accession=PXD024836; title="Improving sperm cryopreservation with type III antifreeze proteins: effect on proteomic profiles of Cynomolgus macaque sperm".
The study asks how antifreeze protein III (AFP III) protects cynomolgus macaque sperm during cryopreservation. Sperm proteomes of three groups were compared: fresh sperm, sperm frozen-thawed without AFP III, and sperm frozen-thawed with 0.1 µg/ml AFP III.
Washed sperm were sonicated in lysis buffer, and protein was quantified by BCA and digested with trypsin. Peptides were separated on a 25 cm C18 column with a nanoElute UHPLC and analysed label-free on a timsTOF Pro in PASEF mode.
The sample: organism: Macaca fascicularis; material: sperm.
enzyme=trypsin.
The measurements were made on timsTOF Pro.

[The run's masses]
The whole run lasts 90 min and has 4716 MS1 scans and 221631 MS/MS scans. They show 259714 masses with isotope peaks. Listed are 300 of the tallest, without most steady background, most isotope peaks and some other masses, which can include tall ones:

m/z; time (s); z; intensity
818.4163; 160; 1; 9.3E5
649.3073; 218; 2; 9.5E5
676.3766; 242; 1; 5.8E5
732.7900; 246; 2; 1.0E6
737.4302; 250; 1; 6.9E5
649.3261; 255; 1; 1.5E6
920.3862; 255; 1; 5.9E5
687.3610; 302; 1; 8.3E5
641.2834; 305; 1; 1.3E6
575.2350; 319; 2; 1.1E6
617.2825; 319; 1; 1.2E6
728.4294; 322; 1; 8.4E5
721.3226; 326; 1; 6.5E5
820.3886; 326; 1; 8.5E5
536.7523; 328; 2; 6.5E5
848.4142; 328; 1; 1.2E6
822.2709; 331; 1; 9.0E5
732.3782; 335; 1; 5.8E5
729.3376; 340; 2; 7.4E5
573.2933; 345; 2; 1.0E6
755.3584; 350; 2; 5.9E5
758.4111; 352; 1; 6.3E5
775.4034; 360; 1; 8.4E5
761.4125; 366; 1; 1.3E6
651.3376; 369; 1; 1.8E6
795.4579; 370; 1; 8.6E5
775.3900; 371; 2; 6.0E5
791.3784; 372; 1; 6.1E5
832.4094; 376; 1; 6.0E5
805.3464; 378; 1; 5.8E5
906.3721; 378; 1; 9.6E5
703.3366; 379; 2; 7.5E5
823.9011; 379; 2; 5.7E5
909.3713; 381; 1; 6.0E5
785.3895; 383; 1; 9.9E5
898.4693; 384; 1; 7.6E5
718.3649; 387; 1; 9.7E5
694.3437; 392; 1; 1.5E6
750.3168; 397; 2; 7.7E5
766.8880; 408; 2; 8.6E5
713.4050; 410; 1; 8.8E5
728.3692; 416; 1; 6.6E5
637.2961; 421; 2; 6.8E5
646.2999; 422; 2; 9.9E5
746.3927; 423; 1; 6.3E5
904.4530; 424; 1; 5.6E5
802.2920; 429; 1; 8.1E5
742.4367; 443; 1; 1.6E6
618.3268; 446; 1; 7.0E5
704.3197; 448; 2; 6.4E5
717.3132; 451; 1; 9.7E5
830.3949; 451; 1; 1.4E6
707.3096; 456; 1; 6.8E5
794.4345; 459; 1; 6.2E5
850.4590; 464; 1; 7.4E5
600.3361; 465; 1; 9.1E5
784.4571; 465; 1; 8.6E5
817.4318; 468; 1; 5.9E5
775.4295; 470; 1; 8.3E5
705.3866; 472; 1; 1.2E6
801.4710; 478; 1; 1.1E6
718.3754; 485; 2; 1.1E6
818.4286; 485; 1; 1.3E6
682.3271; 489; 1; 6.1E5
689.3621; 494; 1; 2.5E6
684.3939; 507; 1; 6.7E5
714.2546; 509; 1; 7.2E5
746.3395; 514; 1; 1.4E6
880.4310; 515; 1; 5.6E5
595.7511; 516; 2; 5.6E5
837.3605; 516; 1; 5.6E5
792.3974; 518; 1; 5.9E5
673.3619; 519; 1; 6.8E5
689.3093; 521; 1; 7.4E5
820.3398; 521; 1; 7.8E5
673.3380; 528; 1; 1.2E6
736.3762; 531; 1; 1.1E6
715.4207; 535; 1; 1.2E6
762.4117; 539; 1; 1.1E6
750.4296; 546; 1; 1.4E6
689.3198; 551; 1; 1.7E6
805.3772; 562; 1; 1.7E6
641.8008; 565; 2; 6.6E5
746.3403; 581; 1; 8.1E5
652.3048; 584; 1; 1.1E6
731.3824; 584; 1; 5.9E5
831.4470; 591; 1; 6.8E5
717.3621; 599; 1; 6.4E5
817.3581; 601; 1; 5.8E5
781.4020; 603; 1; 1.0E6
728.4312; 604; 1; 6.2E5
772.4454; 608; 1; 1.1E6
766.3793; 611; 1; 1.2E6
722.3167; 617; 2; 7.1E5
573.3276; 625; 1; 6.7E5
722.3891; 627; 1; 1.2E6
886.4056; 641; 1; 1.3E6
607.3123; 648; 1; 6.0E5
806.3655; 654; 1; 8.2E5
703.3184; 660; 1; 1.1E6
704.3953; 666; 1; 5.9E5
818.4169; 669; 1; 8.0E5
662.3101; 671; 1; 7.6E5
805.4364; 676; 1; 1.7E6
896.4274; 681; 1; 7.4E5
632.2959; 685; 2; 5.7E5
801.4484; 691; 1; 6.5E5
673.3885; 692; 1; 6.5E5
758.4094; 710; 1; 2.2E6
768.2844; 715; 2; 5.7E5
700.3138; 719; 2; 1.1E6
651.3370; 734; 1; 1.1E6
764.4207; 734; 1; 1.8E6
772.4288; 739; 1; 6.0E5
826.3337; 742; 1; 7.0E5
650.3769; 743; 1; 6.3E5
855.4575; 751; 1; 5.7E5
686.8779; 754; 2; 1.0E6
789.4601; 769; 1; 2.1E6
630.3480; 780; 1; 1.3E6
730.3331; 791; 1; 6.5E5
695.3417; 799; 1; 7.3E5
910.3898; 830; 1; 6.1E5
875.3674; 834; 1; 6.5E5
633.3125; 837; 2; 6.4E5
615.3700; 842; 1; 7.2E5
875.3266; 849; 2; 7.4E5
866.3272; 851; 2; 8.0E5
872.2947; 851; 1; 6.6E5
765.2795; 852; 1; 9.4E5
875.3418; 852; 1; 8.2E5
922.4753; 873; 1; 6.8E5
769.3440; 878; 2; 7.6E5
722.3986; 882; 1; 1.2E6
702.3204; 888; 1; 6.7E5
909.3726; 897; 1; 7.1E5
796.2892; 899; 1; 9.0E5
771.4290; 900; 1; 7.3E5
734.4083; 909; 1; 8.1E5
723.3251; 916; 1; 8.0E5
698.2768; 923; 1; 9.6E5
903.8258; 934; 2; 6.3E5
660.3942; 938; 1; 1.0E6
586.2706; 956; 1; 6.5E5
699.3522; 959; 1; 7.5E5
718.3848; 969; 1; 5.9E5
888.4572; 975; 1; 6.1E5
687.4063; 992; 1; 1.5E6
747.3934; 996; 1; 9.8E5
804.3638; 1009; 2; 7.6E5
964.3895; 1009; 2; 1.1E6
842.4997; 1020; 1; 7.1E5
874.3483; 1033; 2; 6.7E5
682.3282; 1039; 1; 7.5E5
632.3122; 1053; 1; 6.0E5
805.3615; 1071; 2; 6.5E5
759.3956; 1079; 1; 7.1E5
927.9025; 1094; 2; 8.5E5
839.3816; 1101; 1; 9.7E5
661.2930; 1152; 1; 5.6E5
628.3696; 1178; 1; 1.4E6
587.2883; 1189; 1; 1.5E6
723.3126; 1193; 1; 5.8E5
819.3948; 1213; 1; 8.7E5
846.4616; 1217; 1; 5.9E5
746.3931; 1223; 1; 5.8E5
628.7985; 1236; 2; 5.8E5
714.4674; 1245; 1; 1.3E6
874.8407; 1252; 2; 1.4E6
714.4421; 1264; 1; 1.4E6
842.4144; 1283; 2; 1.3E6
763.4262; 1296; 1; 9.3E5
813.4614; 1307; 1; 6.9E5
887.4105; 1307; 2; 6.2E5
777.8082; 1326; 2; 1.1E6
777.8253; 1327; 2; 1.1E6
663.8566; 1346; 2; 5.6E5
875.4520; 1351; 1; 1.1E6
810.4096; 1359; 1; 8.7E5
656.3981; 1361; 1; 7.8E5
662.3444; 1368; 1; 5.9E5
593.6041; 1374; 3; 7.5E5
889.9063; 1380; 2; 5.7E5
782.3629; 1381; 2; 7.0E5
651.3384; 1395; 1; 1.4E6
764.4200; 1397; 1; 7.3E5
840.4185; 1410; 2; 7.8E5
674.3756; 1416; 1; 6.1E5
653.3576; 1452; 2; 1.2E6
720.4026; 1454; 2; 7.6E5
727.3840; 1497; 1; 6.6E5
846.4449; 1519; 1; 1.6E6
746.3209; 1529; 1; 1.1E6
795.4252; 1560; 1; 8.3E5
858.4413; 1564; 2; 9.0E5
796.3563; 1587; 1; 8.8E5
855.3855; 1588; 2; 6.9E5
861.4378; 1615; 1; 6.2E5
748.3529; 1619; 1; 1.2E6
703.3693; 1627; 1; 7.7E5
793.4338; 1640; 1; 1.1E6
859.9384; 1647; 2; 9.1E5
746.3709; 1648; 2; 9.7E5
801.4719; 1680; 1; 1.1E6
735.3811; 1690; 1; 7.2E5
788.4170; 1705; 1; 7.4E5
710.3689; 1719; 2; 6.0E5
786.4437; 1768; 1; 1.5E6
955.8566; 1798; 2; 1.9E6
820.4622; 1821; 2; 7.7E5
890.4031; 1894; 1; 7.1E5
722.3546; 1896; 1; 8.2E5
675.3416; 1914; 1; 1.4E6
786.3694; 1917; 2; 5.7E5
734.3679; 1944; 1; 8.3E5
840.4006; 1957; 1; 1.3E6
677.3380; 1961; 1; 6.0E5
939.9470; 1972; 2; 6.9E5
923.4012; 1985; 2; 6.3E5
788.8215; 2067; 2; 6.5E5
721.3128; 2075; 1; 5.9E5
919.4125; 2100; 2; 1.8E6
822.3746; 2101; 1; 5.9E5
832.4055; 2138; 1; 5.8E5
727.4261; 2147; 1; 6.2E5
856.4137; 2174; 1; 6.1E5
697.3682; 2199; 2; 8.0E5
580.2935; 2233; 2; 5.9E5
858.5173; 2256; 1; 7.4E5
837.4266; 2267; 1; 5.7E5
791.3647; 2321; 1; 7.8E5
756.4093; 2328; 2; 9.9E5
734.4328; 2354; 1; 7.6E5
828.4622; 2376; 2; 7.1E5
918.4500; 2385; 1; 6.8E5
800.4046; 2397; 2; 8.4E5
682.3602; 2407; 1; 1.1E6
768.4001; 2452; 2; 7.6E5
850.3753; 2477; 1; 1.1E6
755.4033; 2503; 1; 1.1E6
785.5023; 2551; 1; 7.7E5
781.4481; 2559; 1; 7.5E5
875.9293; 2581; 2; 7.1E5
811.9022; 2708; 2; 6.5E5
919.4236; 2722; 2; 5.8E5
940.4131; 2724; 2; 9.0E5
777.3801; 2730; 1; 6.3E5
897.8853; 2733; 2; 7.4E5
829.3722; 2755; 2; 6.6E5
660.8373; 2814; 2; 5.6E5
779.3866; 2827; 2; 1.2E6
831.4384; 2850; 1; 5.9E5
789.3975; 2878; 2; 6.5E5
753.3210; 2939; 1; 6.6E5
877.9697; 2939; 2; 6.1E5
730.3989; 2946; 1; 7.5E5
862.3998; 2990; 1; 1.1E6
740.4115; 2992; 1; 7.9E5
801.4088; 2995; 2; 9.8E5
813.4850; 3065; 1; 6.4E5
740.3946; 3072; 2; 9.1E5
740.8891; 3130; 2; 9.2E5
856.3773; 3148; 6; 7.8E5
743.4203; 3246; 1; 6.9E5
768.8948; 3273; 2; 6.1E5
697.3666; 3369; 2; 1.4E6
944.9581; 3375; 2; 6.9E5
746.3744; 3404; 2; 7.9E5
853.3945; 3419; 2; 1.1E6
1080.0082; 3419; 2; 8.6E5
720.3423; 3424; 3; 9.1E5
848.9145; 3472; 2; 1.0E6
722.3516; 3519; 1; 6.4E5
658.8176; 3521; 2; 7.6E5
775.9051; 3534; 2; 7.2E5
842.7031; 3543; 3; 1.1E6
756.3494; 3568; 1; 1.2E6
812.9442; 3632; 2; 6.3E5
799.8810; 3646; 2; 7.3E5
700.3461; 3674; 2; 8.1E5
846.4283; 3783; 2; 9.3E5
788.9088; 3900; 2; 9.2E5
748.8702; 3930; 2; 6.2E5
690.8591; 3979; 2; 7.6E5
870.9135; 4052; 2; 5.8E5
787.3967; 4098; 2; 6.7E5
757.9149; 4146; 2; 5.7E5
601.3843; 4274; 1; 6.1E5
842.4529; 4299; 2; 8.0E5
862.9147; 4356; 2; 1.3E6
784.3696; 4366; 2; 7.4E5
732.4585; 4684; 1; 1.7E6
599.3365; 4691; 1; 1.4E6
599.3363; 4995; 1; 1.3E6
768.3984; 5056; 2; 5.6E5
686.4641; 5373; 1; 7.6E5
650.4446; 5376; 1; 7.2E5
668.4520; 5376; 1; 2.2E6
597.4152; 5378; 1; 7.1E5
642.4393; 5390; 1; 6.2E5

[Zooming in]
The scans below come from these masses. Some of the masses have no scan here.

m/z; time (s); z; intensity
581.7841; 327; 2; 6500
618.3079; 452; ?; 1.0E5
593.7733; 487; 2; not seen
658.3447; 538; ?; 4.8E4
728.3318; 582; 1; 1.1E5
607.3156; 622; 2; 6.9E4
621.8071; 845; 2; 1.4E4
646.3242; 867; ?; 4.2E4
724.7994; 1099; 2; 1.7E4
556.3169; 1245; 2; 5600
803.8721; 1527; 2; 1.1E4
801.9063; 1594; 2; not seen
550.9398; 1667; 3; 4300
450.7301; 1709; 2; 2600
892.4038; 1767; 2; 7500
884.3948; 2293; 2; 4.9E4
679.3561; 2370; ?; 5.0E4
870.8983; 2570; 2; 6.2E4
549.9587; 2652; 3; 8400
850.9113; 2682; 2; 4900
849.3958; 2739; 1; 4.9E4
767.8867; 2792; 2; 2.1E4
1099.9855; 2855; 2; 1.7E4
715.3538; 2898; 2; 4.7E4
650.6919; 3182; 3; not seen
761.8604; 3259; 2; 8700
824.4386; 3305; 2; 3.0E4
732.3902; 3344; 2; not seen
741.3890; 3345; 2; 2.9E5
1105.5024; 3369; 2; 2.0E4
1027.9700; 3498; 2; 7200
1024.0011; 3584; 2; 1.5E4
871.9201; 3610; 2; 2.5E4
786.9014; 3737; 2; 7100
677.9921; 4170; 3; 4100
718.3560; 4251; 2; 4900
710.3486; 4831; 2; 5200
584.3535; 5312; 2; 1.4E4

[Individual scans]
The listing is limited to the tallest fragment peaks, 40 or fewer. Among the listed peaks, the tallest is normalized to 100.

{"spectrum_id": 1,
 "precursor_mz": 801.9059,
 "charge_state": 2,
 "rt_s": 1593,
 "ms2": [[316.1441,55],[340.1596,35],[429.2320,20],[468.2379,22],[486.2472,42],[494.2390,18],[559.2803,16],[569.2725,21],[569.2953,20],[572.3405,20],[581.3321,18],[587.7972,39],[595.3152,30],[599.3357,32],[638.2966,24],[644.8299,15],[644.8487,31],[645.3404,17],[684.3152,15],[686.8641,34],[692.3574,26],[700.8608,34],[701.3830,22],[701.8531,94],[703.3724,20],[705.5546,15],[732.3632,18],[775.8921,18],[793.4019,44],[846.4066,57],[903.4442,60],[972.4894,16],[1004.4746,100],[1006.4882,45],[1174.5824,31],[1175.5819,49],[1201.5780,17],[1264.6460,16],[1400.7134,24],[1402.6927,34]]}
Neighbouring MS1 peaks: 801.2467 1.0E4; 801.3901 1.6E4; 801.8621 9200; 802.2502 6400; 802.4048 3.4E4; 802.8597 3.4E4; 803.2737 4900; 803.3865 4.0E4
Candidate: TVDLGLTGNHGVVHPS
P(correct): 0.99
Lower-ranked matches: n/a
Explained peaks: b(3) = 316.1441 | y(3) = 340.1596 | b(4) = 429.2320 | b(5)-H2O = 468.2379 | b(5) = 486.2472 | y(10)-NH3++ = 494.2390 | y(11)++ = 559.2803 | b(6)-H2O = 581.3321 | y(12)++ = 587.7972 | y(6) = 595.3152 | b(6) = 599.3357 | b(14)-NH3++ = 692.3574 | b(14)++ = 700.8608 | y(14)++ = 701.8531 | y(7) = 732.3632 | prec-NH3++ = 793.4019 | y(8) = 846.4066 | y(9) = 903.4442 | y(10) = 1004.4746 | y(12) = 1174.5824 | b(14) = 1400.7134 | y(14) = 1402.6927

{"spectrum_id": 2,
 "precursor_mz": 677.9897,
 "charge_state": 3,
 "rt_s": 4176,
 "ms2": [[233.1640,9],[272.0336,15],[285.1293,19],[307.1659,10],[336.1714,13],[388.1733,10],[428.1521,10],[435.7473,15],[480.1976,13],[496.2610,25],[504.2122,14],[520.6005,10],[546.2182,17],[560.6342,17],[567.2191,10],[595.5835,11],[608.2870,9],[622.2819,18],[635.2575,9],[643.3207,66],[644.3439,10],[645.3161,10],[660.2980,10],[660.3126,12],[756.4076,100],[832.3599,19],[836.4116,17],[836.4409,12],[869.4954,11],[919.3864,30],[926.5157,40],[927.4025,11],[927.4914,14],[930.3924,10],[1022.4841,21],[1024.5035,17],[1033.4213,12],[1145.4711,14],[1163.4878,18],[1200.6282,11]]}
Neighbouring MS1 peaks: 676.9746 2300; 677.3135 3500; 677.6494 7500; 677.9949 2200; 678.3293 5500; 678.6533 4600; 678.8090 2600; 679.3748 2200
Candidate: FHDFLGDSWGILFSHPR with an M+1 precursor
P(correct): 0.35
Lower-ranked matches: n/a
Explained peaks: b(2) = 285.1293 | y(4) = 496.2610 | y(5) = 643.3207 | b(5) = 660.3126 | y(6) = 756.4076 | b(7) = 832.3599 | y(7) = 869.4954 | b(8) = 919.3864 | y(8) = 926.5157

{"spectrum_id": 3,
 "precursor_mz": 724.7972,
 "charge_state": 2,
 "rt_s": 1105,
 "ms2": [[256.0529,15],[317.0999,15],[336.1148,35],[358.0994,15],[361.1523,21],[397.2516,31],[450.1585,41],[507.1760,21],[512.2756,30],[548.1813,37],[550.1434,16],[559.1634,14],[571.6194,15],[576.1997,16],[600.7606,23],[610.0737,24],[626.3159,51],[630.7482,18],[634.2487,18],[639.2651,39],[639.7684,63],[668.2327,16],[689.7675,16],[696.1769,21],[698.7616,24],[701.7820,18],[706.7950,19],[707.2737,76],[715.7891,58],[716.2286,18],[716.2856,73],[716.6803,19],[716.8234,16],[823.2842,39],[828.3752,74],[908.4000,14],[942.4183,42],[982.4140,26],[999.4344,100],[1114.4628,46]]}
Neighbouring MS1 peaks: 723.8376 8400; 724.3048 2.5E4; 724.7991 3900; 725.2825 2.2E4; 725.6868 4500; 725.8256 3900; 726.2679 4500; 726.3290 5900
Candidate: GNYDGNSDNDHLK
P(correct): 0.99
Lower-ranked matches: n/a
Explained peaks: int. YDG = 336.1148 | y(3) = 397.2516 | b(4) = 450.1585 | b(5) = 507.1760 | y(4) = 512.2756 | y(5) = 626.3159 | y(11)-NH3++ = 630.7482 | y(11)++ = 639.2651 | prec-H2O++ = 715.7891 | prec-NH3++ = 716.2856 | b(8) = 823.2842 | y(7) = 828.3752 | y(8) = 942.4183 | y(9)-NH3 = 982.4140 | y(9) = 999.4344 | y(10) = 1114.4628

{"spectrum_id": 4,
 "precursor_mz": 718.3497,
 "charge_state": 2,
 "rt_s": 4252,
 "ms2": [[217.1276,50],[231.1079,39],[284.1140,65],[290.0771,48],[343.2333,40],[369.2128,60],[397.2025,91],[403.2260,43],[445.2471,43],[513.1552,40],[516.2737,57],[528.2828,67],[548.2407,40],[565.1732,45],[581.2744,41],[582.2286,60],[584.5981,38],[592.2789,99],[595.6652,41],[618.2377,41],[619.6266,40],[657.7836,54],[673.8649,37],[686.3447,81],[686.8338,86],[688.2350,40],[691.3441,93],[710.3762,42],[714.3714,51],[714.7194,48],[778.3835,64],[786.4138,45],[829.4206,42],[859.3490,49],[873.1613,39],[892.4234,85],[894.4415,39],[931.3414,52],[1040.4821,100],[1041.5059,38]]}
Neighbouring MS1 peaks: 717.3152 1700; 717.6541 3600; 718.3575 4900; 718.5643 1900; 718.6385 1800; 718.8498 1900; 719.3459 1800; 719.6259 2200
Candidate: PADLFNSVM[Oxidation]NVGR
P(correct): 0.99
Lower-ranked matches: n/a
Explained peaks: b(4) = 397.2025 | y(4) = 445.2471 | y(5)-CH4SO = 528.2828 | y(5) = 592.2789 | prec-CH4SO++ = 686.3447 | y(6) = 691.3441 | y(7) = 778.3835 | y(8) = 892.4234

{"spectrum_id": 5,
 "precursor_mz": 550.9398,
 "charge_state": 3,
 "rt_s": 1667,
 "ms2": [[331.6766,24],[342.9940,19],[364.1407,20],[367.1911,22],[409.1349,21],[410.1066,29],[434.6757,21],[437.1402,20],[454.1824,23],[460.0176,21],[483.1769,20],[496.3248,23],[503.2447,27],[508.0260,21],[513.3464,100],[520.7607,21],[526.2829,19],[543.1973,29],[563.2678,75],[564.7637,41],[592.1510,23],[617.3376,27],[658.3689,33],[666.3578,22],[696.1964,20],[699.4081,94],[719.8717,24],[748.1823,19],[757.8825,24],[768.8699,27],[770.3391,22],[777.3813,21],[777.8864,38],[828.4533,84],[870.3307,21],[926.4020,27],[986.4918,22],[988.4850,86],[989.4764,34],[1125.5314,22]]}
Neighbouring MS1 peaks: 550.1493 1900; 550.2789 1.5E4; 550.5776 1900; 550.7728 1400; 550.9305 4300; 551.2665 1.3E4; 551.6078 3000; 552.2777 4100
Candidate: PDTVIHC[Carbamidomethyl]EGEPIKR
P(correct): 0.99
Lower-ranked matches: n/a
Explained peaks: y(4)-NH3 = 496.3248 | y(4) = 513.3464 | b(5) = 526.2829 | y(9)++ = 563.2678 | y(6) = 699.4081 | y(12)++ = 719.8717 | y(13)-NH3++ = 768.8699 | y(13)++ = 777.3813 | y(13)++ 13C = 777.8864 | y(7) = 828.4533 | y(8) = 988.4850 | y(9) = 1125.5314

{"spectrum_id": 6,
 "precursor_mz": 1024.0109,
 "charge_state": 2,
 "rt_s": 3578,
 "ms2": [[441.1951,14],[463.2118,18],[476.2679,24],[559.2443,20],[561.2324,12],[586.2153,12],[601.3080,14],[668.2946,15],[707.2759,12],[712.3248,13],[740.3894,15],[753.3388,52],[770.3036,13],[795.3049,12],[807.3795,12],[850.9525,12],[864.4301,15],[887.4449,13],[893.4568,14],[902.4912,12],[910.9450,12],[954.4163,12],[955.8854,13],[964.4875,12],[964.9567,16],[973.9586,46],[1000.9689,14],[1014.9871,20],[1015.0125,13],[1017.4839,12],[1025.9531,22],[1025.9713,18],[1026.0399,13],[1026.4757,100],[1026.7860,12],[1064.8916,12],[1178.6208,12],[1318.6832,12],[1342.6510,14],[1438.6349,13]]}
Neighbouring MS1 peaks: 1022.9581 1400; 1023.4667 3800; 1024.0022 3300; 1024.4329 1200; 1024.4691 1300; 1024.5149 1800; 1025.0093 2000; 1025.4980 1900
Candidate: PC[Carbamidomethyl]TVTTASPLEEATLSELK
P(correct): 0.50
Lower-ranked matches: n/a
Explained peaks: y(4) = 476.2679 | b(5) = 559.2443 | prec-H2O++ = 1015.0125

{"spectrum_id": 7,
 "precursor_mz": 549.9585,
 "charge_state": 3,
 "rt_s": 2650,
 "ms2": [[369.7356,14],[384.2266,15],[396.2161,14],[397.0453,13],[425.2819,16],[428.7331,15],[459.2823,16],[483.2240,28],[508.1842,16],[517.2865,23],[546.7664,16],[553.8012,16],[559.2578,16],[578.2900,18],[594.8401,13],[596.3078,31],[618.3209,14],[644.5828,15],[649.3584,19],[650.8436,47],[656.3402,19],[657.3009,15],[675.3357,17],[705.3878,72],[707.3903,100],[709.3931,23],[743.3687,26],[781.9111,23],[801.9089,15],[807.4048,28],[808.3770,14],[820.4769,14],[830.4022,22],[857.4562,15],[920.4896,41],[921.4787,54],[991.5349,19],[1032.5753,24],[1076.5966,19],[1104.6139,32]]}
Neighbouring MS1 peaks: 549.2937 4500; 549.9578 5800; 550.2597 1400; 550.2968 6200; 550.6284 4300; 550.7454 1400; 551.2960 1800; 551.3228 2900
Candidate: SFLNRPDLPNLAYK
P(correct): 0.60
Lower-ranked matches: n/a
Explained peaks: y(11)++ = 650.8436 | y(6) = 705.3878 | y(12)++ = 707.3903 | b(7) = 830.4022

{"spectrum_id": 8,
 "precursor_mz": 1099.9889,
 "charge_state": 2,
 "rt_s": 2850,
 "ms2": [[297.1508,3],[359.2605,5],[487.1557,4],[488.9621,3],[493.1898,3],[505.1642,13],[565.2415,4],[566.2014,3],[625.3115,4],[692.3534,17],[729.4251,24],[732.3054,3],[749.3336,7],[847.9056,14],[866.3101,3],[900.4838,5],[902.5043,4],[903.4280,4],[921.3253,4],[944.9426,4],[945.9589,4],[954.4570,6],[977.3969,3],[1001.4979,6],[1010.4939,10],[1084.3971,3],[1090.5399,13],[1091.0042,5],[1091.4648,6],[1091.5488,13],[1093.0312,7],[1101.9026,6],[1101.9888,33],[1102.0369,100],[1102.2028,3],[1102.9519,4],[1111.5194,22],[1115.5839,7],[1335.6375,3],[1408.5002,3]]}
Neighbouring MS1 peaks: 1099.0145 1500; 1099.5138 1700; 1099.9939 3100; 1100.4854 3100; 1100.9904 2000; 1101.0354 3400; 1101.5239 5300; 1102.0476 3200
Candidate: SGMNDPDFGYSQGNPC[Carbamidomethyl]ILVK
P(correct): 0.90
Lower-ranked matches: n/a
Explained peaks: y(3) = 359.2605 | b(5)-H2O = 487.1557 | b(5) = 505.1642 | y(6) = 729.4251 | y(15)++ = 847.9056 | y(8) = 900.4838 | b(9) = 921.3253 | b(10) = 1084.3971 | prec-NH3++ = 1091.4648 | y(10) = 1115.5839 | y(12) = 1335.6375

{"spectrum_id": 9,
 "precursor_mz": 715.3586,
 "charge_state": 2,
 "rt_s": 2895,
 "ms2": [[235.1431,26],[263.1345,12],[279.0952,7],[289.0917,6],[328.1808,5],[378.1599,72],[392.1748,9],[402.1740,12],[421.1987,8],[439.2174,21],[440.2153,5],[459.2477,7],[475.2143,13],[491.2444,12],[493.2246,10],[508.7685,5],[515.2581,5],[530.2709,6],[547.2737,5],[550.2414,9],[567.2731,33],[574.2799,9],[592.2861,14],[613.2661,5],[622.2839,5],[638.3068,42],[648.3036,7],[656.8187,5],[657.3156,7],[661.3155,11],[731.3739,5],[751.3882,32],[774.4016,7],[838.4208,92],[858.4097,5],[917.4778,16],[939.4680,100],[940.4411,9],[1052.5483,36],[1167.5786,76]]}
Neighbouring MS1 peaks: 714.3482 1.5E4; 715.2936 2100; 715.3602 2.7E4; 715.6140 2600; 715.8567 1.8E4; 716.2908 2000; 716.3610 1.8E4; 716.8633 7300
Candidate: VYDLTSLAQEYK
P(correct): 0.99
Lower-ranked matches: n/a
Explained peaks: a(2) = 235.1431 | b(2) = 263.1345 | int. YD = 279.0952 | b(3) = 378.1599 | int. YDL = 392.1748 | y(3)-H2O = 421.1987 | y(3) = 439.2174 | b(4) = 491.2444 | int. YDLT = 493.2246 | y(4)-NH3 = 550.2414 | y(4) = 567.2731 | b(5)-H2O = 574.2799 | b(5) = 592.2861 | y(5) = 638.3068 | y(11)-H2O++ = 656.8187 | y(11)-NH3++ = 657.3156 | b(6)-H2O = 661.3155 | y(6) = 751.3882 | b(7)-H2O = 774.4016 | y(7) = 838.4208 | y(8) = 939.4680 | y(9) = 1052.5483 | y(10) = 1167.5786

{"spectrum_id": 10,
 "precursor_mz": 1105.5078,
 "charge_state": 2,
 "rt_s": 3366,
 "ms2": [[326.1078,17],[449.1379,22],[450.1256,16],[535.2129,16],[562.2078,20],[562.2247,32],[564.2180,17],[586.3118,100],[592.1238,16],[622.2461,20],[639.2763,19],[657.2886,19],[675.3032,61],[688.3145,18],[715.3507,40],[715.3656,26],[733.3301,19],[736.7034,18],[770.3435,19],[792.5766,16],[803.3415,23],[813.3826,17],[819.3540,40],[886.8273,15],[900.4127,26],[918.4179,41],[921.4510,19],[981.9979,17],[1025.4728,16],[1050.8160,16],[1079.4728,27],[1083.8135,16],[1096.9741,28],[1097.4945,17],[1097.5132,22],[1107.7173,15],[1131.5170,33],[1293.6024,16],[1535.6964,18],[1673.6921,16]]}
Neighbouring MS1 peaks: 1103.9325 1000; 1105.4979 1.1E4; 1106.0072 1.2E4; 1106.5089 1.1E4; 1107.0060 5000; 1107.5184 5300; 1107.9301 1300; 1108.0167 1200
Candidate: C[Carbamidomethyl]SSNILGSVNVC[Carbamidomethyl]GFEPDQVK
P(correct): 0.90
Lower-ranked matches: n/a
Explained peaks: b(4) = 449.1379 | b(5) = 562.2247 | y(5) = 586.3118 | b(6)-H2O = 657.2886 | b(6) = 675.3032 | y(6) = 715.3656 | b(8) = 819.3540 | b(9)-H2O = 900.4127 | b(9) = 918.4179 | y(19)++ = 1025.4728 | y(9) = 1079.4728 | prec-NH3++ = 1096.9741 | b(11) = 1131.5170 | y(14) = 1535.6964

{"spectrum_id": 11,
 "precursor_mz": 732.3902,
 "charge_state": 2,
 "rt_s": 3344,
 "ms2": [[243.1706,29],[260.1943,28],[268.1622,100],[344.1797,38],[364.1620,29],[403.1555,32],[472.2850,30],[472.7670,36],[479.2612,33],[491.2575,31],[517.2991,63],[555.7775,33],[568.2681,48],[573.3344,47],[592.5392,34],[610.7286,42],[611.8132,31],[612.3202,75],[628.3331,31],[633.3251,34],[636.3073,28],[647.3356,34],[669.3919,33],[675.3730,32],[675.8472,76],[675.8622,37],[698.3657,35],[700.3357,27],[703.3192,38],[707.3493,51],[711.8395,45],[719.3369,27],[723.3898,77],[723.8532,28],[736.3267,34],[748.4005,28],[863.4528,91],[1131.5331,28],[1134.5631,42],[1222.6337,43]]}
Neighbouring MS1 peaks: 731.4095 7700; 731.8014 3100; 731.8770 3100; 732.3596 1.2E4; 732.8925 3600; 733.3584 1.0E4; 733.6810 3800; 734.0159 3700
Candidate: IGALT[Dehydrated]YFAQADALK
P(correct): 0.85
Lower-ranked matches: n/a
Explained peaks: y(2)-NH3 = 243.1706 | y(2) = 260.1943 | int. ALT[Dehydrated] = 268.1622 | y(5) = 517.2991 | y(11)++ = 611.8132 | y(6)-NH3 = 628.3331 | y(12)++ = 647.3356 | y(13)++ = 675.8622 | y(7)-H2O = 698.3657 | prec-H2O++ = 723.3898 | b(7) = 748.4005 | y(8) = 863.4528 | y(11) = 1222.6337

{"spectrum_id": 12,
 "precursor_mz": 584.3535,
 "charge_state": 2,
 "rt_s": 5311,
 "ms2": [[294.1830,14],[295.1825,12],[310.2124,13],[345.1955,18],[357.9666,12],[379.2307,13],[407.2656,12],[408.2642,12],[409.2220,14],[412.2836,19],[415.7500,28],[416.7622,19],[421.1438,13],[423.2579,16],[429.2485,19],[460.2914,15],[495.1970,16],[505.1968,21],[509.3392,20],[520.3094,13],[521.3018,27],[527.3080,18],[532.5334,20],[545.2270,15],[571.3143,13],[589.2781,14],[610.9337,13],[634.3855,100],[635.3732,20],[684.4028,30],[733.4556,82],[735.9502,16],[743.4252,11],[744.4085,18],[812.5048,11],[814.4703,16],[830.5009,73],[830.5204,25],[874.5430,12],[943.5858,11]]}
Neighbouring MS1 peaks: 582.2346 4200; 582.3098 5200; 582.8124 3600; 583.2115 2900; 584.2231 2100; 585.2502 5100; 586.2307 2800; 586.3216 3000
Candidate: [Gln->pyro-Glu]-QILPVLNIFK
P(correct): 0.99
Lower-ranked matches: n/a
Explained peaks: y(2) = 294.1830 | a(3) = 310.2124 | y(3) = 407.2656 | y(4) = 521.3018 | y(5) = 634.3855 | int. PVLNIF = 684.4028 | y(6) = 733.4556 | y(7) = 830.5204 | b(8) = 874.5430 | y(8) = 943.5858

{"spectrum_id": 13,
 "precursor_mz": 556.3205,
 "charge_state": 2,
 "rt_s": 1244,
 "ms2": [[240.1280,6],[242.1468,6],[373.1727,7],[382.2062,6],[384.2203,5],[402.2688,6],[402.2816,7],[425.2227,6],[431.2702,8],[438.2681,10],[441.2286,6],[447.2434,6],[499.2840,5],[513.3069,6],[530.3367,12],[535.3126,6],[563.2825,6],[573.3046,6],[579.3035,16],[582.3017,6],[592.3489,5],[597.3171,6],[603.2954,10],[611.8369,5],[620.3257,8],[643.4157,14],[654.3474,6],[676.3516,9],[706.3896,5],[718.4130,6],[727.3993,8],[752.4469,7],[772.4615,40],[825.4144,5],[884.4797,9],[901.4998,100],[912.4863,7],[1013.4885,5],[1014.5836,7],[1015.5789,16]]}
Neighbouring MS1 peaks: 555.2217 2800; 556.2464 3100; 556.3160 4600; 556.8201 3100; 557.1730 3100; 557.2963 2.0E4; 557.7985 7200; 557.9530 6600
Candidate: PIEELQKVR
P(correct): 0.99
Lower-ranked matches: n/a
Explained peaks: int. LQ = 242.1468 | y(3) = 402.2816 | y(8)-NH3++ = 499.2840 | y(4)-NH3 = 513.3069 | y(4) = 530.3367 | b(5) = 582.3017 | y(5) = 643.4157 | y(6) = 772.4615 | y(7)-NH3 = 884.4797 | y(7) = 901.4998 | y(8) = 1014.5836

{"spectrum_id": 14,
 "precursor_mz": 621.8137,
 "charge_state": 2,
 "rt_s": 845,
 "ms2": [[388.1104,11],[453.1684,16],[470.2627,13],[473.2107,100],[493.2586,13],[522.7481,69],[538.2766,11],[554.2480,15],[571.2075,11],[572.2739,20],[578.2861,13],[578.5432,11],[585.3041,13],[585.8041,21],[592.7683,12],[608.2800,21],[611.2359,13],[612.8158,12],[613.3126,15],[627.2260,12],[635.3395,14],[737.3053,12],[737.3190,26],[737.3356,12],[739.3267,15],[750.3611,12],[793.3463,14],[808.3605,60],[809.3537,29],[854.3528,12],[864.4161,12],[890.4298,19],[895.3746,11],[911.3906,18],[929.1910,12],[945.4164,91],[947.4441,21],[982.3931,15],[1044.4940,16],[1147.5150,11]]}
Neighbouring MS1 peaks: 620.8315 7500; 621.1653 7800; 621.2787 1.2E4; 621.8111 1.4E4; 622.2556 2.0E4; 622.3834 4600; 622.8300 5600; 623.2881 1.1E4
Candidate: VVVHAEDGTTSK
P(correct): 0.99
Lower-ranked matches: n/a
Explained peaks: int. HAED = 453.1684 | y(9)++ = 473.2107 | y(5) = 493.2586 | y(10)++ = 522.7481 | y(11)++ = 572.2739 | y(6) = 608.2800 | prec-H2O++ = 612.8158 | prec-NH3++ = 613.3126 | b(6) = 635.3395 | y(7) = 737.3356 | b(7) = 750.3611 | y(8) = 808.3605 | b(9)-H2O = 890.4298 | y(9) = 945.4164 | y(10) = 1044.4940

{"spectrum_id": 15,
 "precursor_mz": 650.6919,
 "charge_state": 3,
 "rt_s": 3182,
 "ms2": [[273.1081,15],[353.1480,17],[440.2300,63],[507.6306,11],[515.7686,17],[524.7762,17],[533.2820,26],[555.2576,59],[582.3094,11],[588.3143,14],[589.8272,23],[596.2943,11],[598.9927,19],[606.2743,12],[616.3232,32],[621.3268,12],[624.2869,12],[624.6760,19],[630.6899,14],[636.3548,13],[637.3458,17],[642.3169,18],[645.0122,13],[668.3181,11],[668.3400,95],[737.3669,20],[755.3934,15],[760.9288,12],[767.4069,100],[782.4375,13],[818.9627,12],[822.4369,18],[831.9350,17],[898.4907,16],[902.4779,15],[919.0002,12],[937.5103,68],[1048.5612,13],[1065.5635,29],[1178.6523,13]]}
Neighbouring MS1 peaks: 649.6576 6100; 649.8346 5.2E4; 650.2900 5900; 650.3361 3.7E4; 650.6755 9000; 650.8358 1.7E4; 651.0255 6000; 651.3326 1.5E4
Candidate: LGTDTK[Carbamyl]LIQGLVLDHGAR
P(correct): 0.80
Lower-ranked matches: n/a
Explained peaks: y(4) = 440.2300 | y(10)-NH3++ = 524.7762 | y(10)++ = 533.2820 | y(5) = 555.2576 | y(11)++ = 589.8272 | prec-NH3+++ = 645.0122 | y(6) = 668.3400 | b(7)-NH3 = 755.3934 | y(7) = 767.4069 | y(14)++ = 782.4375 | y(17)++ = 919.0002 | y(9) = 937.5103 | y(10) = 1065.5635 | y(11) = 1178.6523

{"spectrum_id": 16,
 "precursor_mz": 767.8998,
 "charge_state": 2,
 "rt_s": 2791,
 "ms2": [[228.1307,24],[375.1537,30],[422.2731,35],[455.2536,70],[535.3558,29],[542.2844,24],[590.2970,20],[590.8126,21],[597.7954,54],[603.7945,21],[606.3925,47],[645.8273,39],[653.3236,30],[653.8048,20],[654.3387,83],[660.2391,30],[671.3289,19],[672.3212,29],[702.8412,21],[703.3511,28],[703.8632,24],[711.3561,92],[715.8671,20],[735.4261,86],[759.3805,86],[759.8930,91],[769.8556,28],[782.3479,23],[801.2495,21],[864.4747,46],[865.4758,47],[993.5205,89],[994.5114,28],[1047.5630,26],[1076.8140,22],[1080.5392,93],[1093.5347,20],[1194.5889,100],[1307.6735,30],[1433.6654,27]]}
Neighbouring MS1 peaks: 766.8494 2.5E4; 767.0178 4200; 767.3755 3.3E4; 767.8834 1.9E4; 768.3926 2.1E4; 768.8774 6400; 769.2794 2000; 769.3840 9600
Candidate: INLNSEEEALFKK
P(correct): 0.99
Lower-ranked matches: n/a
Explained peaks: b(2) = 228.1307 | y(3) = 422.2731 | b(4) = 455.2536 | y(4) = 535.3558 | b(5) = 542.2844 | y(10)++ = 597.7954 | y(5) = 606.3925 | y(11)-NH3++ = 645.8273 | b(6)-H2O = 653.3236 | y(11)++ = 654.3387 | b(6) = 671.3289 | y(12)-NH3++ = 702.8412 | y(12)++ = 711.3561 | y(6) = 735.4261 | prec-NH3++ = 759.3805 | b(7)-H2O = 782.3479 | y(7) = 864.4747 | y(7) 13C = 865.4758 | y(8) = 993.5205 | y(9) = 1080.5392 | y(10) = 1194.5889 | y(11) = 1307.6735

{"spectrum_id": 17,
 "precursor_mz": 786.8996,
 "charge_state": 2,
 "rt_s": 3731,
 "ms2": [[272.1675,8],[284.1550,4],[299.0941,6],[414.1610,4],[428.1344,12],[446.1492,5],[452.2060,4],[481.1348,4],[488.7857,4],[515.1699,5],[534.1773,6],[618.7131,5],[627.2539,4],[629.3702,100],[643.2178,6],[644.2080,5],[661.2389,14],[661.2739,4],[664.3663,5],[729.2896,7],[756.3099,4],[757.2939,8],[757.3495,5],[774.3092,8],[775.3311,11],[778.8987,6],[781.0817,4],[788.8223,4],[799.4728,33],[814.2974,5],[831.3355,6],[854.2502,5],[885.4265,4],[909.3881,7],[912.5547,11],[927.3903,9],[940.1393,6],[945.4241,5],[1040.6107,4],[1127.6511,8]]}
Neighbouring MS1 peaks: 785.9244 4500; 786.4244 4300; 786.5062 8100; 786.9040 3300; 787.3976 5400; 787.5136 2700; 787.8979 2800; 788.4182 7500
Candidate: DNSESQLGIPLFPR
P(correct): 0.99
Lower-ranked matches: n/a
Explained peaks: y(2) = 272.1675 | b(3)-H2O = 299.0941 | b(4)-H2O = 428.1344 | b(4) = 446.1492 | b(5)-H2O = 515.1699 | y(5) = 629.3702 | b(6)-H2O = 643.2178 | b(6)-NH3 = 644.2080 | b(6) = 661.2389 | b(7)-H2O = 756.3099 | b(7)-NH3 = 757.2939 | b(7) = 774.3092 | y(7) = 799.4728 | b(8)-NH3 = 814.2974 | b(8) = 831.3355 | y(8) = 912.5547 | b(9)-NH3 = 927.3903 | y(9) = 1040.6107 | y(10) = 1127.6511

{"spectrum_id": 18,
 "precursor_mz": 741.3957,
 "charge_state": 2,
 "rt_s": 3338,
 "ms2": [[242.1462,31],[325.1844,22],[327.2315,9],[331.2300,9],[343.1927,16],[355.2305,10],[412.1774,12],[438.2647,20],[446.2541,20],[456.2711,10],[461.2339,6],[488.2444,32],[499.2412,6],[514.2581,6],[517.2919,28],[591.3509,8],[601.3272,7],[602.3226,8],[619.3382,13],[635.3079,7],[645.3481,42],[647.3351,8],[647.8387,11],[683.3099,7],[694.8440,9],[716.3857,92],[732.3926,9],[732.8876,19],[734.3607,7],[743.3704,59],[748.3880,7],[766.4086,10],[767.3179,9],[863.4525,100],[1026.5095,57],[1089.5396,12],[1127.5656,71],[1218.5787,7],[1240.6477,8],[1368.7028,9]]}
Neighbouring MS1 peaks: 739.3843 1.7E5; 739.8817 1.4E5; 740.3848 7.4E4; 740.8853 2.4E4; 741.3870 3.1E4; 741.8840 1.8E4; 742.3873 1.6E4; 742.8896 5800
Against scan 11, the neutral mass is about 18.01 Da heavier. The peaks in common include scan 11's y(5) and y(8). Moved by the same mass: that scan's b(7) to 766.4086, y(11) to 1240.6477.
Candidate: IGALTYFAQADALK
P(correct): 0.99
Lower-ranked matches: n/a
Explained peaks: b(3) = 242.1462 | y(3) = 331.2300 | int. GALT = 343.1927 | b(4) = 355.2305 | b(5)-H2O = 438.2647 | y(4) = 446.2541 | b(5) = 456.2711 | y(5) = 517.2919 | b(6)-H2O = 601.3272 | b(6) = 619.3382 | y(6) = 645.3481 | y(12)-H2O++ = 647.3351 | y(12)-NH3++ = 647.8387 | y(7) = 716.3857 | prec-H2O++ = 732.3926 | prec-NH3++ = 732.8876 | b(7)-H2O = 748.3880 | b(7) = 766.4086 | y(8) = 863.4525 | y(9) = 1026.5095 | y(10) = 1127.5656 | y(11) = 1240.6477 | y(13) = 1368.7028

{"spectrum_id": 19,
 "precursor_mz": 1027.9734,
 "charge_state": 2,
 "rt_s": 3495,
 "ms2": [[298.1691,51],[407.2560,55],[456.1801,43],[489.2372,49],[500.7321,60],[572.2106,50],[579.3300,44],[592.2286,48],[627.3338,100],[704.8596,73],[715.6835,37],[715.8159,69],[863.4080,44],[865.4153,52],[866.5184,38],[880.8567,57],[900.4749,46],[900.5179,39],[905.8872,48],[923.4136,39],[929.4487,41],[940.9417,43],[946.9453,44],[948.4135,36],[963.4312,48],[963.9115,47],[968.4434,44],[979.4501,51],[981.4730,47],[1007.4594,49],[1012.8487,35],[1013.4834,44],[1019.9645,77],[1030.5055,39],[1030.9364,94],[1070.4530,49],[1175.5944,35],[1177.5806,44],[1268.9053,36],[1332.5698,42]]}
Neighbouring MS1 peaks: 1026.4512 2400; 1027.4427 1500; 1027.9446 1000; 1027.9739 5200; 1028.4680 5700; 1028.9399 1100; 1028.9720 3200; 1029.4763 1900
Candidate: IPSITDPNFINNC[Carbamidomethyl]LDAHN
P(correct): 0.55
Lower-ranked matches: n/a
Explained peaks: y(4) = 456.1801 | b(6) = 627.3338 | y(9) = 1070.4530

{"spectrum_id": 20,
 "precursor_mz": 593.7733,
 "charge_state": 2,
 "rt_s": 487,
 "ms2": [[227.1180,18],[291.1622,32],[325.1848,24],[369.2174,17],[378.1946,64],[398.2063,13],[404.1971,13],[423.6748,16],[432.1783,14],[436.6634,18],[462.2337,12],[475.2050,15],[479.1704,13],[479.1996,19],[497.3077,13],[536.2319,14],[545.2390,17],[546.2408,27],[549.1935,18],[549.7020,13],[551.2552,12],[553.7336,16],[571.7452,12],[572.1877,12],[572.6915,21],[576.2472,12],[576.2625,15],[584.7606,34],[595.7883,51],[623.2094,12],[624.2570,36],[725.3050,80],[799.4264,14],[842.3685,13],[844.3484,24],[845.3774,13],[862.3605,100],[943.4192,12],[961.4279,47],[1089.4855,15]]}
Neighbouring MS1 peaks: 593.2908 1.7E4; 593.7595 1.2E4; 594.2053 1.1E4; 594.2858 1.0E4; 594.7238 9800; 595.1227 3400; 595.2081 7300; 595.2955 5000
Candidate: PQVHTMDSSGK
P(correct): 0.99
Lower-ranked matches: n/a
Explained peaks: y(3) = 291.1622 | b(3) = 325.1848 | y(4) = 378.1946 | y(5)-H2O = 475.2050 | prec-H2O++ = 584.7606 | y(6) = 624.2570 | y(7) = 725.3050 | y(8)-H2O = 844.3484 | y(8) = 862.3605 | y(9)-H2O = 943.4192 | y(9) = 961.4279 | y(10) = 1089.4855

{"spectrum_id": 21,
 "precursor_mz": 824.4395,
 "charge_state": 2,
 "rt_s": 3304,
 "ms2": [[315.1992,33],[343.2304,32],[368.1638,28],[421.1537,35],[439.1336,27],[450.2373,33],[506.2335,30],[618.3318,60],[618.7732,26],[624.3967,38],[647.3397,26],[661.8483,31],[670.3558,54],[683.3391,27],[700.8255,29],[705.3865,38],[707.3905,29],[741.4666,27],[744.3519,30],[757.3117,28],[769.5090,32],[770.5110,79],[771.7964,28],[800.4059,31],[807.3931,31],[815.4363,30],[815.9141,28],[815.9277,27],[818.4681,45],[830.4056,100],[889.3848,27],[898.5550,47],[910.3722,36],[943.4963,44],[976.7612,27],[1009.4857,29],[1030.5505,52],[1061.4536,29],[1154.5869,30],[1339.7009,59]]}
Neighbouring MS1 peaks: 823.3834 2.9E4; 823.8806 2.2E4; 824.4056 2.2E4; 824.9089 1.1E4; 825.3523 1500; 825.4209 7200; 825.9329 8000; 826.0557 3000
Candidate: SFLNRPDLPNLAYK
P(correct): 0.90
Lower-ranked matches: n/a
Explained peaks: b(5) = 618.3318 | y(6) = 705.3865 | y(12)++ = 707.3905 | prec-H2O++ = 815.4363 | prec-NH3++ = 815.9277 | y(7) = 818.4681 | b(7) = 830.4056 | b(8) = 943.4963 | y(9) = 1030.5505 | b(10) = 1154.5869

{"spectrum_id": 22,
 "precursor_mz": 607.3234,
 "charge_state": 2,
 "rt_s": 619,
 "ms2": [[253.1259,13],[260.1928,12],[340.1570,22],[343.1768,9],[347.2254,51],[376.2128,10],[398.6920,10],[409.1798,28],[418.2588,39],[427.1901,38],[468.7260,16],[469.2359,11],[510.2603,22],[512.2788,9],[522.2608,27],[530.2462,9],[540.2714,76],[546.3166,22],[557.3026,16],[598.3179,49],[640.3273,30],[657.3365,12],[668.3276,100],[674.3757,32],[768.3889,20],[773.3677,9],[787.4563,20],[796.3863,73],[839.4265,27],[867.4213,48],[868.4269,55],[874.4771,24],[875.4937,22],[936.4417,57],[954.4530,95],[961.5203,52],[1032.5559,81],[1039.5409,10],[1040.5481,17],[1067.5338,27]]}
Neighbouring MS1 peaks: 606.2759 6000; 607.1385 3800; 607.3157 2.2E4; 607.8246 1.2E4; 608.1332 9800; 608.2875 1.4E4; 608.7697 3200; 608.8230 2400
Candidate: unidentified

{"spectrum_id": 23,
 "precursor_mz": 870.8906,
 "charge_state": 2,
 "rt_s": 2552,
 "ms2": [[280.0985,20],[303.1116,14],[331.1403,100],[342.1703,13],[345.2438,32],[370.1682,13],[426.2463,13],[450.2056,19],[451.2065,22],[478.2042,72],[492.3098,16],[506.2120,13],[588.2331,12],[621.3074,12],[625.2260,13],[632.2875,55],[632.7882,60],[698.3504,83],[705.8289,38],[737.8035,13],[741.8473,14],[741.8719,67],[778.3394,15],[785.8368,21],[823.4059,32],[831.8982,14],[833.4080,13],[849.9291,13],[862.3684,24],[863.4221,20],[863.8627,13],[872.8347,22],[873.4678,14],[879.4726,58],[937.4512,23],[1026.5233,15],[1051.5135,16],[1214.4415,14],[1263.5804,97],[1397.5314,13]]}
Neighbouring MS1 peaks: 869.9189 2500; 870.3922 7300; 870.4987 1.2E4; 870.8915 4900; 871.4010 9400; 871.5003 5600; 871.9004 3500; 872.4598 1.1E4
Candidate: LGC[Carbamidomethyl]FPDNNSEDFVVK
P(correct): 0.99
Lower-ranked matches: n/a
Explained peaks: b(3) = 331.1403 | y(3) = 345.2438 | b(4) = 478.2042 | y(4) = 492.3098 | y(11)++ = 632.2875 | y(11)++ 13C = 632.7882 | y(12)++ = 705.8289 | y(13)++ = 785.8368 | y(7) = 823.4059 | prec-NH3++ = 862.3684 | y(8) = 937.4512 | y(9) = 1051.5135 | y(11) = 1263.5804

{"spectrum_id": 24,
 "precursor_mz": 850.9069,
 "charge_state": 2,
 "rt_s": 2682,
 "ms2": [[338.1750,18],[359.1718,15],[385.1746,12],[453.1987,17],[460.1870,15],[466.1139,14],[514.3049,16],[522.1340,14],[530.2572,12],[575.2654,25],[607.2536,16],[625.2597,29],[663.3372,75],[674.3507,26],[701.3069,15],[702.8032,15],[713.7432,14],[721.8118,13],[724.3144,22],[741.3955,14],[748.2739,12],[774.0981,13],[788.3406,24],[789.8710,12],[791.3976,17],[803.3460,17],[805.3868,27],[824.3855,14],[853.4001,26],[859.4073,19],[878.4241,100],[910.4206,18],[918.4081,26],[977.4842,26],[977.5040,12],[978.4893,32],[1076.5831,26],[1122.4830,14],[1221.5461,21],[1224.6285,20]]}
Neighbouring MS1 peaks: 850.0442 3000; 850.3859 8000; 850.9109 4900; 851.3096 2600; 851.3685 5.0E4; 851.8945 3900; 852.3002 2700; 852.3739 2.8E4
Candidate: MSTGTFVVSQPLN[Deamidated]YR
P(correct): 0.85
Lower-ranked matches: n/a
Explained peaks: y(2) = 338.1750 | y(3) = 453.1987 | b(5)-H2O = 460.1870 | b(6)-H2O = 607.2536 | b(6) = 625.2597 | y(5) = 663.3372 | b(7) = 724.3144 | y(6) = 791.3976 | b(8)-H2O = 805.3868 | y(7) = 878.4241 | b(9) = 910.4206 | y(8) = 977.5040 | y(9) = 1076.5831

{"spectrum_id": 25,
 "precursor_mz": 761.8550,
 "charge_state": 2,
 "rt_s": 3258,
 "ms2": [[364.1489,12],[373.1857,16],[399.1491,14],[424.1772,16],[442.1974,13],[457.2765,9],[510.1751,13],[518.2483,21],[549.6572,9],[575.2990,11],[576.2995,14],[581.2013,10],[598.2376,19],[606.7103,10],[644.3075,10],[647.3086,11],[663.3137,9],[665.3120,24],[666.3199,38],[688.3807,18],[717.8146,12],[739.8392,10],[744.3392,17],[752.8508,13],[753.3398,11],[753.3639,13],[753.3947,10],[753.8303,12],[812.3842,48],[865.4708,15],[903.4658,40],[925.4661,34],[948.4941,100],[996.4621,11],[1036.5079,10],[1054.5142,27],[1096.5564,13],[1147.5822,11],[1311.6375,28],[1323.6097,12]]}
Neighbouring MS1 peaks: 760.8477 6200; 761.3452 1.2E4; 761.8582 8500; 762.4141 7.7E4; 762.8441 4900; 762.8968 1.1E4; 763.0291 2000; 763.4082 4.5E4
Candidate: AQD[Dehydrated]TAELFFEDVR
P(correct): 0.45
Lower-ranked matches: AQDT[Dehydrated]AELFFEDVR (prob. 0.40)
The site of the modification is ambiguous.
Explained peaks (first sequence): int. D[Dehydrated]TAE = 399.1491 | y(4) = 518.2483 | b(6)-NH3 = 581.2013 | b(6) = 598.2376 | y(5)-H2O = 647.3086 | y(5) = 665.3120 | y(12)-NH3++ = 717.8146 | prec-H2O++ = 752.8508 | prec-NH3++ = 753.3398 | y(6) = 812.3842 | y(7) = 925.4661 | y(8)-H2O = 1036.5079 | y(8) = 1054.5142 | y(11) = 1323.6097

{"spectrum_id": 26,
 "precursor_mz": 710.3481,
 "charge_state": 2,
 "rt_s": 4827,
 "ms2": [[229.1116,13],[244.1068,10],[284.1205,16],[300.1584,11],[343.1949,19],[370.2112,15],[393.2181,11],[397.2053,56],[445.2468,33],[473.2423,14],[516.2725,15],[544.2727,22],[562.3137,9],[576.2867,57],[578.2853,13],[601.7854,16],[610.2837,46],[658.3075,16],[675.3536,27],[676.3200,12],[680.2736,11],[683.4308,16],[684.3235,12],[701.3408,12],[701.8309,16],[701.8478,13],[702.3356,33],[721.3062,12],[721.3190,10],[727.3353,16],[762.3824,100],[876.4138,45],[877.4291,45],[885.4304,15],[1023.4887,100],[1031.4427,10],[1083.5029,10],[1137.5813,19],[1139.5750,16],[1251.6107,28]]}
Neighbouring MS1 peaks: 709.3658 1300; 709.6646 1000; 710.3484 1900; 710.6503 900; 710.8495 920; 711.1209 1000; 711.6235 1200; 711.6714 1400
Relative to scan 4, the neutral mass is about 16.00 Da lighter. Recurring here: that scan's b(4) and y(4). Shifted by that mass: that scan's y(5) to 576.2867, y(6) to 675.3536, y(7) to 762.3824, y(8) to 876.4138.
Candidate: PADLFNSVMNVGR
P(correct): 0.99
Lower-ranked matches: n/a
Explained peaks: b(3) = 284.1205 | b(4) = 397.2053 | y(4) = 445.2468 | a(5) = 516.2725 | b(5) = 544.2727 | y(5) = 576.2867 | b(6) = 658.3075 | y(6) = 675.3536 | prec-H2O++ = 701.3408 | prec-NH3++ = 701.8478 | b(7)-H2O = 727.3353 | y(7) = 762.3824 | y(8) = 876.4138 | y(9) = 1023.4887 | y(11) = 1251.6107

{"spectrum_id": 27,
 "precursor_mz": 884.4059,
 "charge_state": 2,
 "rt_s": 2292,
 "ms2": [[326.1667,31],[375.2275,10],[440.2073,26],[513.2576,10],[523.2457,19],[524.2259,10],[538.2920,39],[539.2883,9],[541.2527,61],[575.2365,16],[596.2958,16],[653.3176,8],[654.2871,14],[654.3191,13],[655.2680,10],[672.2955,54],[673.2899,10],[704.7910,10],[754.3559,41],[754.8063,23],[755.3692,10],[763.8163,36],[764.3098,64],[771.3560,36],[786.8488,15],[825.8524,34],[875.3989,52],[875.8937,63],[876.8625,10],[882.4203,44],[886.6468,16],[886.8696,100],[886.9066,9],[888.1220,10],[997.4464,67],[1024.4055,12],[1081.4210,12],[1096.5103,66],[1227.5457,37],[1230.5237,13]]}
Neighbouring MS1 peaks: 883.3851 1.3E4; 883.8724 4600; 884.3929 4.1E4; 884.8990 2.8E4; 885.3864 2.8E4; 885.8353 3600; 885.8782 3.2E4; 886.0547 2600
Candidate: PVENTMVDQTDYSIR
P(correct): 0.99
Lower-ranked matches: n/a
Explained peaks: b(3) = 326.1667 | y(3) = 375.2275 | b(4) = 440.2073 | a(5) = 513.2576 | b(5)-H2O = 523.2457 | b(5)-NH3 = 524.2259 | y(4) = 538.2920 | b(5) = 541.2527 | y(5) = 653.3176 | b(6)-H2O = 654.2871 | b(6)-NH3 = 655.2680 | b(6) = 672.2955 | y(6) = 754.3559 | b(7) = 771.3560 | prec-H2O++ = 875.3989 | prec-NH3++ = 875.8937 | y(7) = 882.4203 | y(8) = 997.4464 | y(9) = 1096.5103 | y(10) = 1227.5457 | b(11) = 1230.5237

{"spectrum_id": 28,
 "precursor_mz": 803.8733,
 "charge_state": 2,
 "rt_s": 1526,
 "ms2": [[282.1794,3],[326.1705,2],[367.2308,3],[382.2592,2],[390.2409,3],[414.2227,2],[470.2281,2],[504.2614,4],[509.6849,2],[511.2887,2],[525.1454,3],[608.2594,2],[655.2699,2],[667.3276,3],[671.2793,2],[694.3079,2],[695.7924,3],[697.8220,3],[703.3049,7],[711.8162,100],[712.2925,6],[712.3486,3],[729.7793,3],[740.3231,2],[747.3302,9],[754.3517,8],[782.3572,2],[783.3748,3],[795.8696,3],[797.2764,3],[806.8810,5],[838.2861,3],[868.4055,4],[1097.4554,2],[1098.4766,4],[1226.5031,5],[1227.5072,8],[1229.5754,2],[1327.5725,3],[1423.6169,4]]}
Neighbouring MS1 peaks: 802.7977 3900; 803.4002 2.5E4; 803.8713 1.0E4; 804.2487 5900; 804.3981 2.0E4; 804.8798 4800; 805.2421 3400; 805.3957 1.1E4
Candidate: IAPVENDNSYDELK
P(correct): 0.99
Lower-ranked matches: n/a
Explained peaks: b(3) = 282.1794 | int. PVE = 326.1705 | y(4) = 504.2614 | y(5) = 667.3276 | y(12)-NH3++ = 703.3049 | y(12)++ = 711.8162 | y(13)++ = 747.3302 | y(6) = 754.3517 | y(7) = 868.4055 | y(9) = 1097.4554 | y(10) = 1226.5031

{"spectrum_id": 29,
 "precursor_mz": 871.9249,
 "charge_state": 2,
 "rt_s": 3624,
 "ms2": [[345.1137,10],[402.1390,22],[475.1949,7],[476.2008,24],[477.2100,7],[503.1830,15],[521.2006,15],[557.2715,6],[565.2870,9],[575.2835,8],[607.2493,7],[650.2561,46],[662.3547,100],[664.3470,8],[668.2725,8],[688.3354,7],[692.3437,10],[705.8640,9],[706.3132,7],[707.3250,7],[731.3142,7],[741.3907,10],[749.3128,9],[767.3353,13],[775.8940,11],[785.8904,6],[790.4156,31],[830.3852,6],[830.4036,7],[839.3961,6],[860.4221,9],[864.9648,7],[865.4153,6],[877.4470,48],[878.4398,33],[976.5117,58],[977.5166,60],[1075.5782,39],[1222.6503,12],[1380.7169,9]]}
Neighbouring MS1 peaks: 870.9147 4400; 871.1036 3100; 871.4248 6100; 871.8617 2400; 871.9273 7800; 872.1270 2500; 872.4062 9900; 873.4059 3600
Candidate: [Carbamyl]-MSTGTFVVSQPLNYR
P(correct): 0.85
Lower-ranked matches: n/a
Explained peaks: b(3)-H2O = 345.1137 | b(4)-H2O = 402.1390 | b(5)-H2O = 503.1830 | b(5) = 521.2006 | b(6)-H2O = 650.2561 | y(5) = 662.3547 | b(6) = 668.2725 | y(13)++ = 741.3907 | b(7)-H2O = 749.3128 | b(7) = 767.3353 | y(14)-H2O++ = 775.8940 | y(6) = 790.4156 | y(7)-NH3 = 860.4221 | y(7) = 877.4470 | y(8) = 976.5117 | y(8) 13C = 977.5166 | y(9) = 1075.5782 | y(10) = 1222.6503 | y(12) = 1380.7169

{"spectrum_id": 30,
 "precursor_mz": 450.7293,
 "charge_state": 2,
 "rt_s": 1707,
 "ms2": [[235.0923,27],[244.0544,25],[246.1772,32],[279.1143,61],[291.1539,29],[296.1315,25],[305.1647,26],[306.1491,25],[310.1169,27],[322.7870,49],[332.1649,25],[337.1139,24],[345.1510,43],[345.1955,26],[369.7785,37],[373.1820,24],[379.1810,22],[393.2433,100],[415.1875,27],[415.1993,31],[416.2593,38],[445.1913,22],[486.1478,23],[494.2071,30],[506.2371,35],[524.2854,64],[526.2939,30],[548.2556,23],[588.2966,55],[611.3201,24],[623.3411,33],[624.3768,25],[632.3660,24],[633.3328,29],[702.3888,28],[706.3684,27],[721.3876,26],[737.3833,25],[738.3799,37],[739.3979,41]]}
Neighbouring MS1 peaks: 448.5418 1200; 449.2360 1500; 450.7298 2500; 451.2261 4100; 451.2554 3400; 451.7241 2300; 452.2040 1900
Candidate: YNVMFVK
P(correct): 0.40
Lower-ranked matches: n/a
Explained peaks: y(2) = 246.1772 | y(3) = 393.2433 | y(4) = 524.2854

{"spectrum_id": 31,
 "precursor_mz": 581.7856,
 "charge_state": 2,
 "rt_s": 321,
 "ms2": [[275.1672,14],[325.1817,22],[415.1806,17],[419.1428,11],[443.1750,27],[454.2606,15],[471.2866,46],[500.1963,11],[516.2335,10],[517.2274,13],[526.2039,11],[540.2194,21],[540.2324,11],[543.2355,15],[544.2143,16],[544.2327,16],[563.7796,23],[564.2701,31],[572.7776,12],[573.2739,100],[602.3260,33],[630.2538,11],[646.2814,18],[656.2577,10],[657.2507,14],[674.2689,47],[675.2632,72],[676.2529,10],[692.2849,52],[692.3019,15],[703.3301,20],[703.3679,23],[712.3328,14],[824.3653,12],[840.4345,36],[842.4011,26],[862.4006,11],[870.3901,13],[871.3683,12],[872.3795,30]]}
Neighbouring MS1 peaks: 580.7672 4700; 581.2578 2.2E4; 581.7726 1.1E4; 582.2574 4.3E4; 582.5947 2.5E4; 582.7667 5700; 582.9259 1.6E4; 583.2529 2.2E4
Candidate: QGHHTMPVQK
P(correct): 0.99
Lower-ranked matches: n/a
Explained peaks: y(2) = 275.1672 | int. PVQ = 325.1817 | b(4)-NH3 = 443.1750 | y(4)-NH3 = 454.2606 | y(4) = 471.2866 | b(5)-H2O = 543.2355 | b(5)-NH3 = 544.2143 | prec-H2O++ = 572.7776 | prec-NH3++ = 573.2739 | y(5) = 602.3260 | b(6)-H2O = 674.2689 | b(6)-NH3 = 675.2632 | b(6) = 692.2849 | y(6) = 703.3679 | y(7) = 840.4345 | b(8)-H2O = 870.3901 | b(8)-NH3 = 871.3683

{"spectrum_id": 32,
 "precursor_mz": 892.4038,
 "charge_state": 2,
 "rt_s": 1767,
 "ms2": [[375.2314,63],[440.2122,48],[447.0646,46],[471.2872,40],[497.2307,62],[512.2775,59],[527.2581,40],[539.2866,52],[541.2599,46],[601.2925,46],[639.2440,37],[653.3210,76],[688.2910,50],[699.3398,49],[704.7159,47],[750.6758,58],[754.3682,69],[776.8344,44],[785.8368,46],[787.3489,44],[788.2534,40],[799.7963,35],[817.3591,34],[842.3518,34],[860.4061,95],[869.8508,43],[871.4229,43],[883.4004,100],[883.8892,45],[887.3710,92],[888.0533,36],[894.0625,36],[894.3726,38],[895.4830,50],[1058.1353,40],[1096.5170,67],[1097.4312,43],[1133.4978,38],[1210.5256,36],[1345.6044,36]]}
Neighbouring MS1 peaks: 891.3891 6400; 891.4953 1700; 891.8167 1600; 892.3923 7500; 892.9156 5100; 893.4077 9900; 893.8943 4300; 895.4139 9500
Relative to scan 27, this peptide measures about 16.00 Da heavier. Recurring here: scan 27's b(4), b(5), y(3), y(5), y(6) and y(9). Moved by the same mass: scan 27's b(6) to 688.2910, b(7) to 787.3489.
Candidate: PVENTM[Oxidation]VDQTDYSIR
P(correct): 0.65
Lower-ranked matches: n/a
Explained peaks: y(3) = 375.2314 | b(4) = 440.2122 | b(5) = 541.2599 | y(5) = 653.3210 | b(6) = 688.2910 | y(6) = 754.3682 | y(13)-NH3++ = 785.8368 | b(7) = 787.3489 | prec-CH4SO++ = 860.4061 | prec-H2O++ = 883.4004 | prec-NH3++ = 883.8892 | y(9) = 1096.5170

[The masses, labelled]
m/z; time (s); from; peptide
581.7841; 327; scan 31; QGHHTMPVQK
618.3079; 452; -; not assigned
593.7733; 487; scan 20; PQVHTMDSSGK
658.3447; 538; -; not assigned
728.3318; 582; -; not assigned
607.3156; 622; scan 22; not assigned
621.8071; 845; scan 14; VVVHAEDGTTSK
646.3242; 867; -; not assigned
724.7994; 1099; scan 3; GNYDGNSDNDHLK
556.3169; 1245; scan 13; PIEELQKVR
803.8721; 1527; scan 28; IAPVENDNSYDELK
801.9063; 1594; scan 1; TVDLGLTGNHGVVHPS
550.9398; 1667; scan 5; PDTVIHC[Carbamidomethyl]EGEPIKR
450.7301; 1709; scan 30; YNVMFVK (only a guess)
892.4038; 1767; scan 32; PVENTM[Oxidation]VDQTDYSIR (uncertain)
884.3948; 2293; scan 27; PVENTMVDQTDYSIR
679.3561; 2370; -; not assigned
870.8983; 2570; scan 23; LGC[Carbamidomethyl]FPDNNSEDFVVK
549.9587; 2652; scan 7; SFLNRPDLPNLAYK (uncertain)
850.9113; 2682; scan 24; MSTGTFVVSQPLN[Deamidated]YR
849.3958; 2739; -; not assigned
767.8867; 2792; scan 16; INLNSEEEALFKK
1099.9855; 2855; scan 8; SGMNDPDFGYSQGNPC[Carbamidomethyl]ILVK
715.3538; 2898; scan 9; VYDLTSLAQEYK
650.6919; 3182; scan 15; LGTDTK[Carbamyl]LIQGLVLDHGAR (uncertain)
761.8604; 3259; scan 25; AQD[Dehydrated]TAELFFEDVR (site uncertain)
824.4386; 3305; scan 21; SFLNRPDLPNLAYK
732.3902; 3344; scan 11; IGALT[Dehydrated]YFAQADALK
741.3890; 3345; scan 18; IGALTYFAQADALK
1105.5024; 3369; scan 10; C[Carbamidomethyl]SSNILGSVNVC[Carbamidomethyl]GFEPDQVK
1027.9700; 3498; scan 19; IPSITDPNFINNC[Carbamidomethyl]LDAHN (uncertain)
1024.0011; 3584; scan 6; PC[Carbamidomethyl]TVTTASPLEEATLSELK (uncertain)
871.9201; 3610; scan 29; [Carbamyl]-MSTGTFVVSQPLNYR
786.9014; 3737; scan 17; DNSESQLGIPLFPR
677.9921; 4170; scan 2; FHDFLGDSWGILFSHPR with an M+1 precursor (only a guess)
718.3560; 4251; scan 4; PADLFNSVM[Oxidation]NVGR
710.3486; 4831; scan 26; PADLFNSVMNVGR
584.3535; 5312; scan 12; [Gln->pyro-Glu]-QILPVLNIFK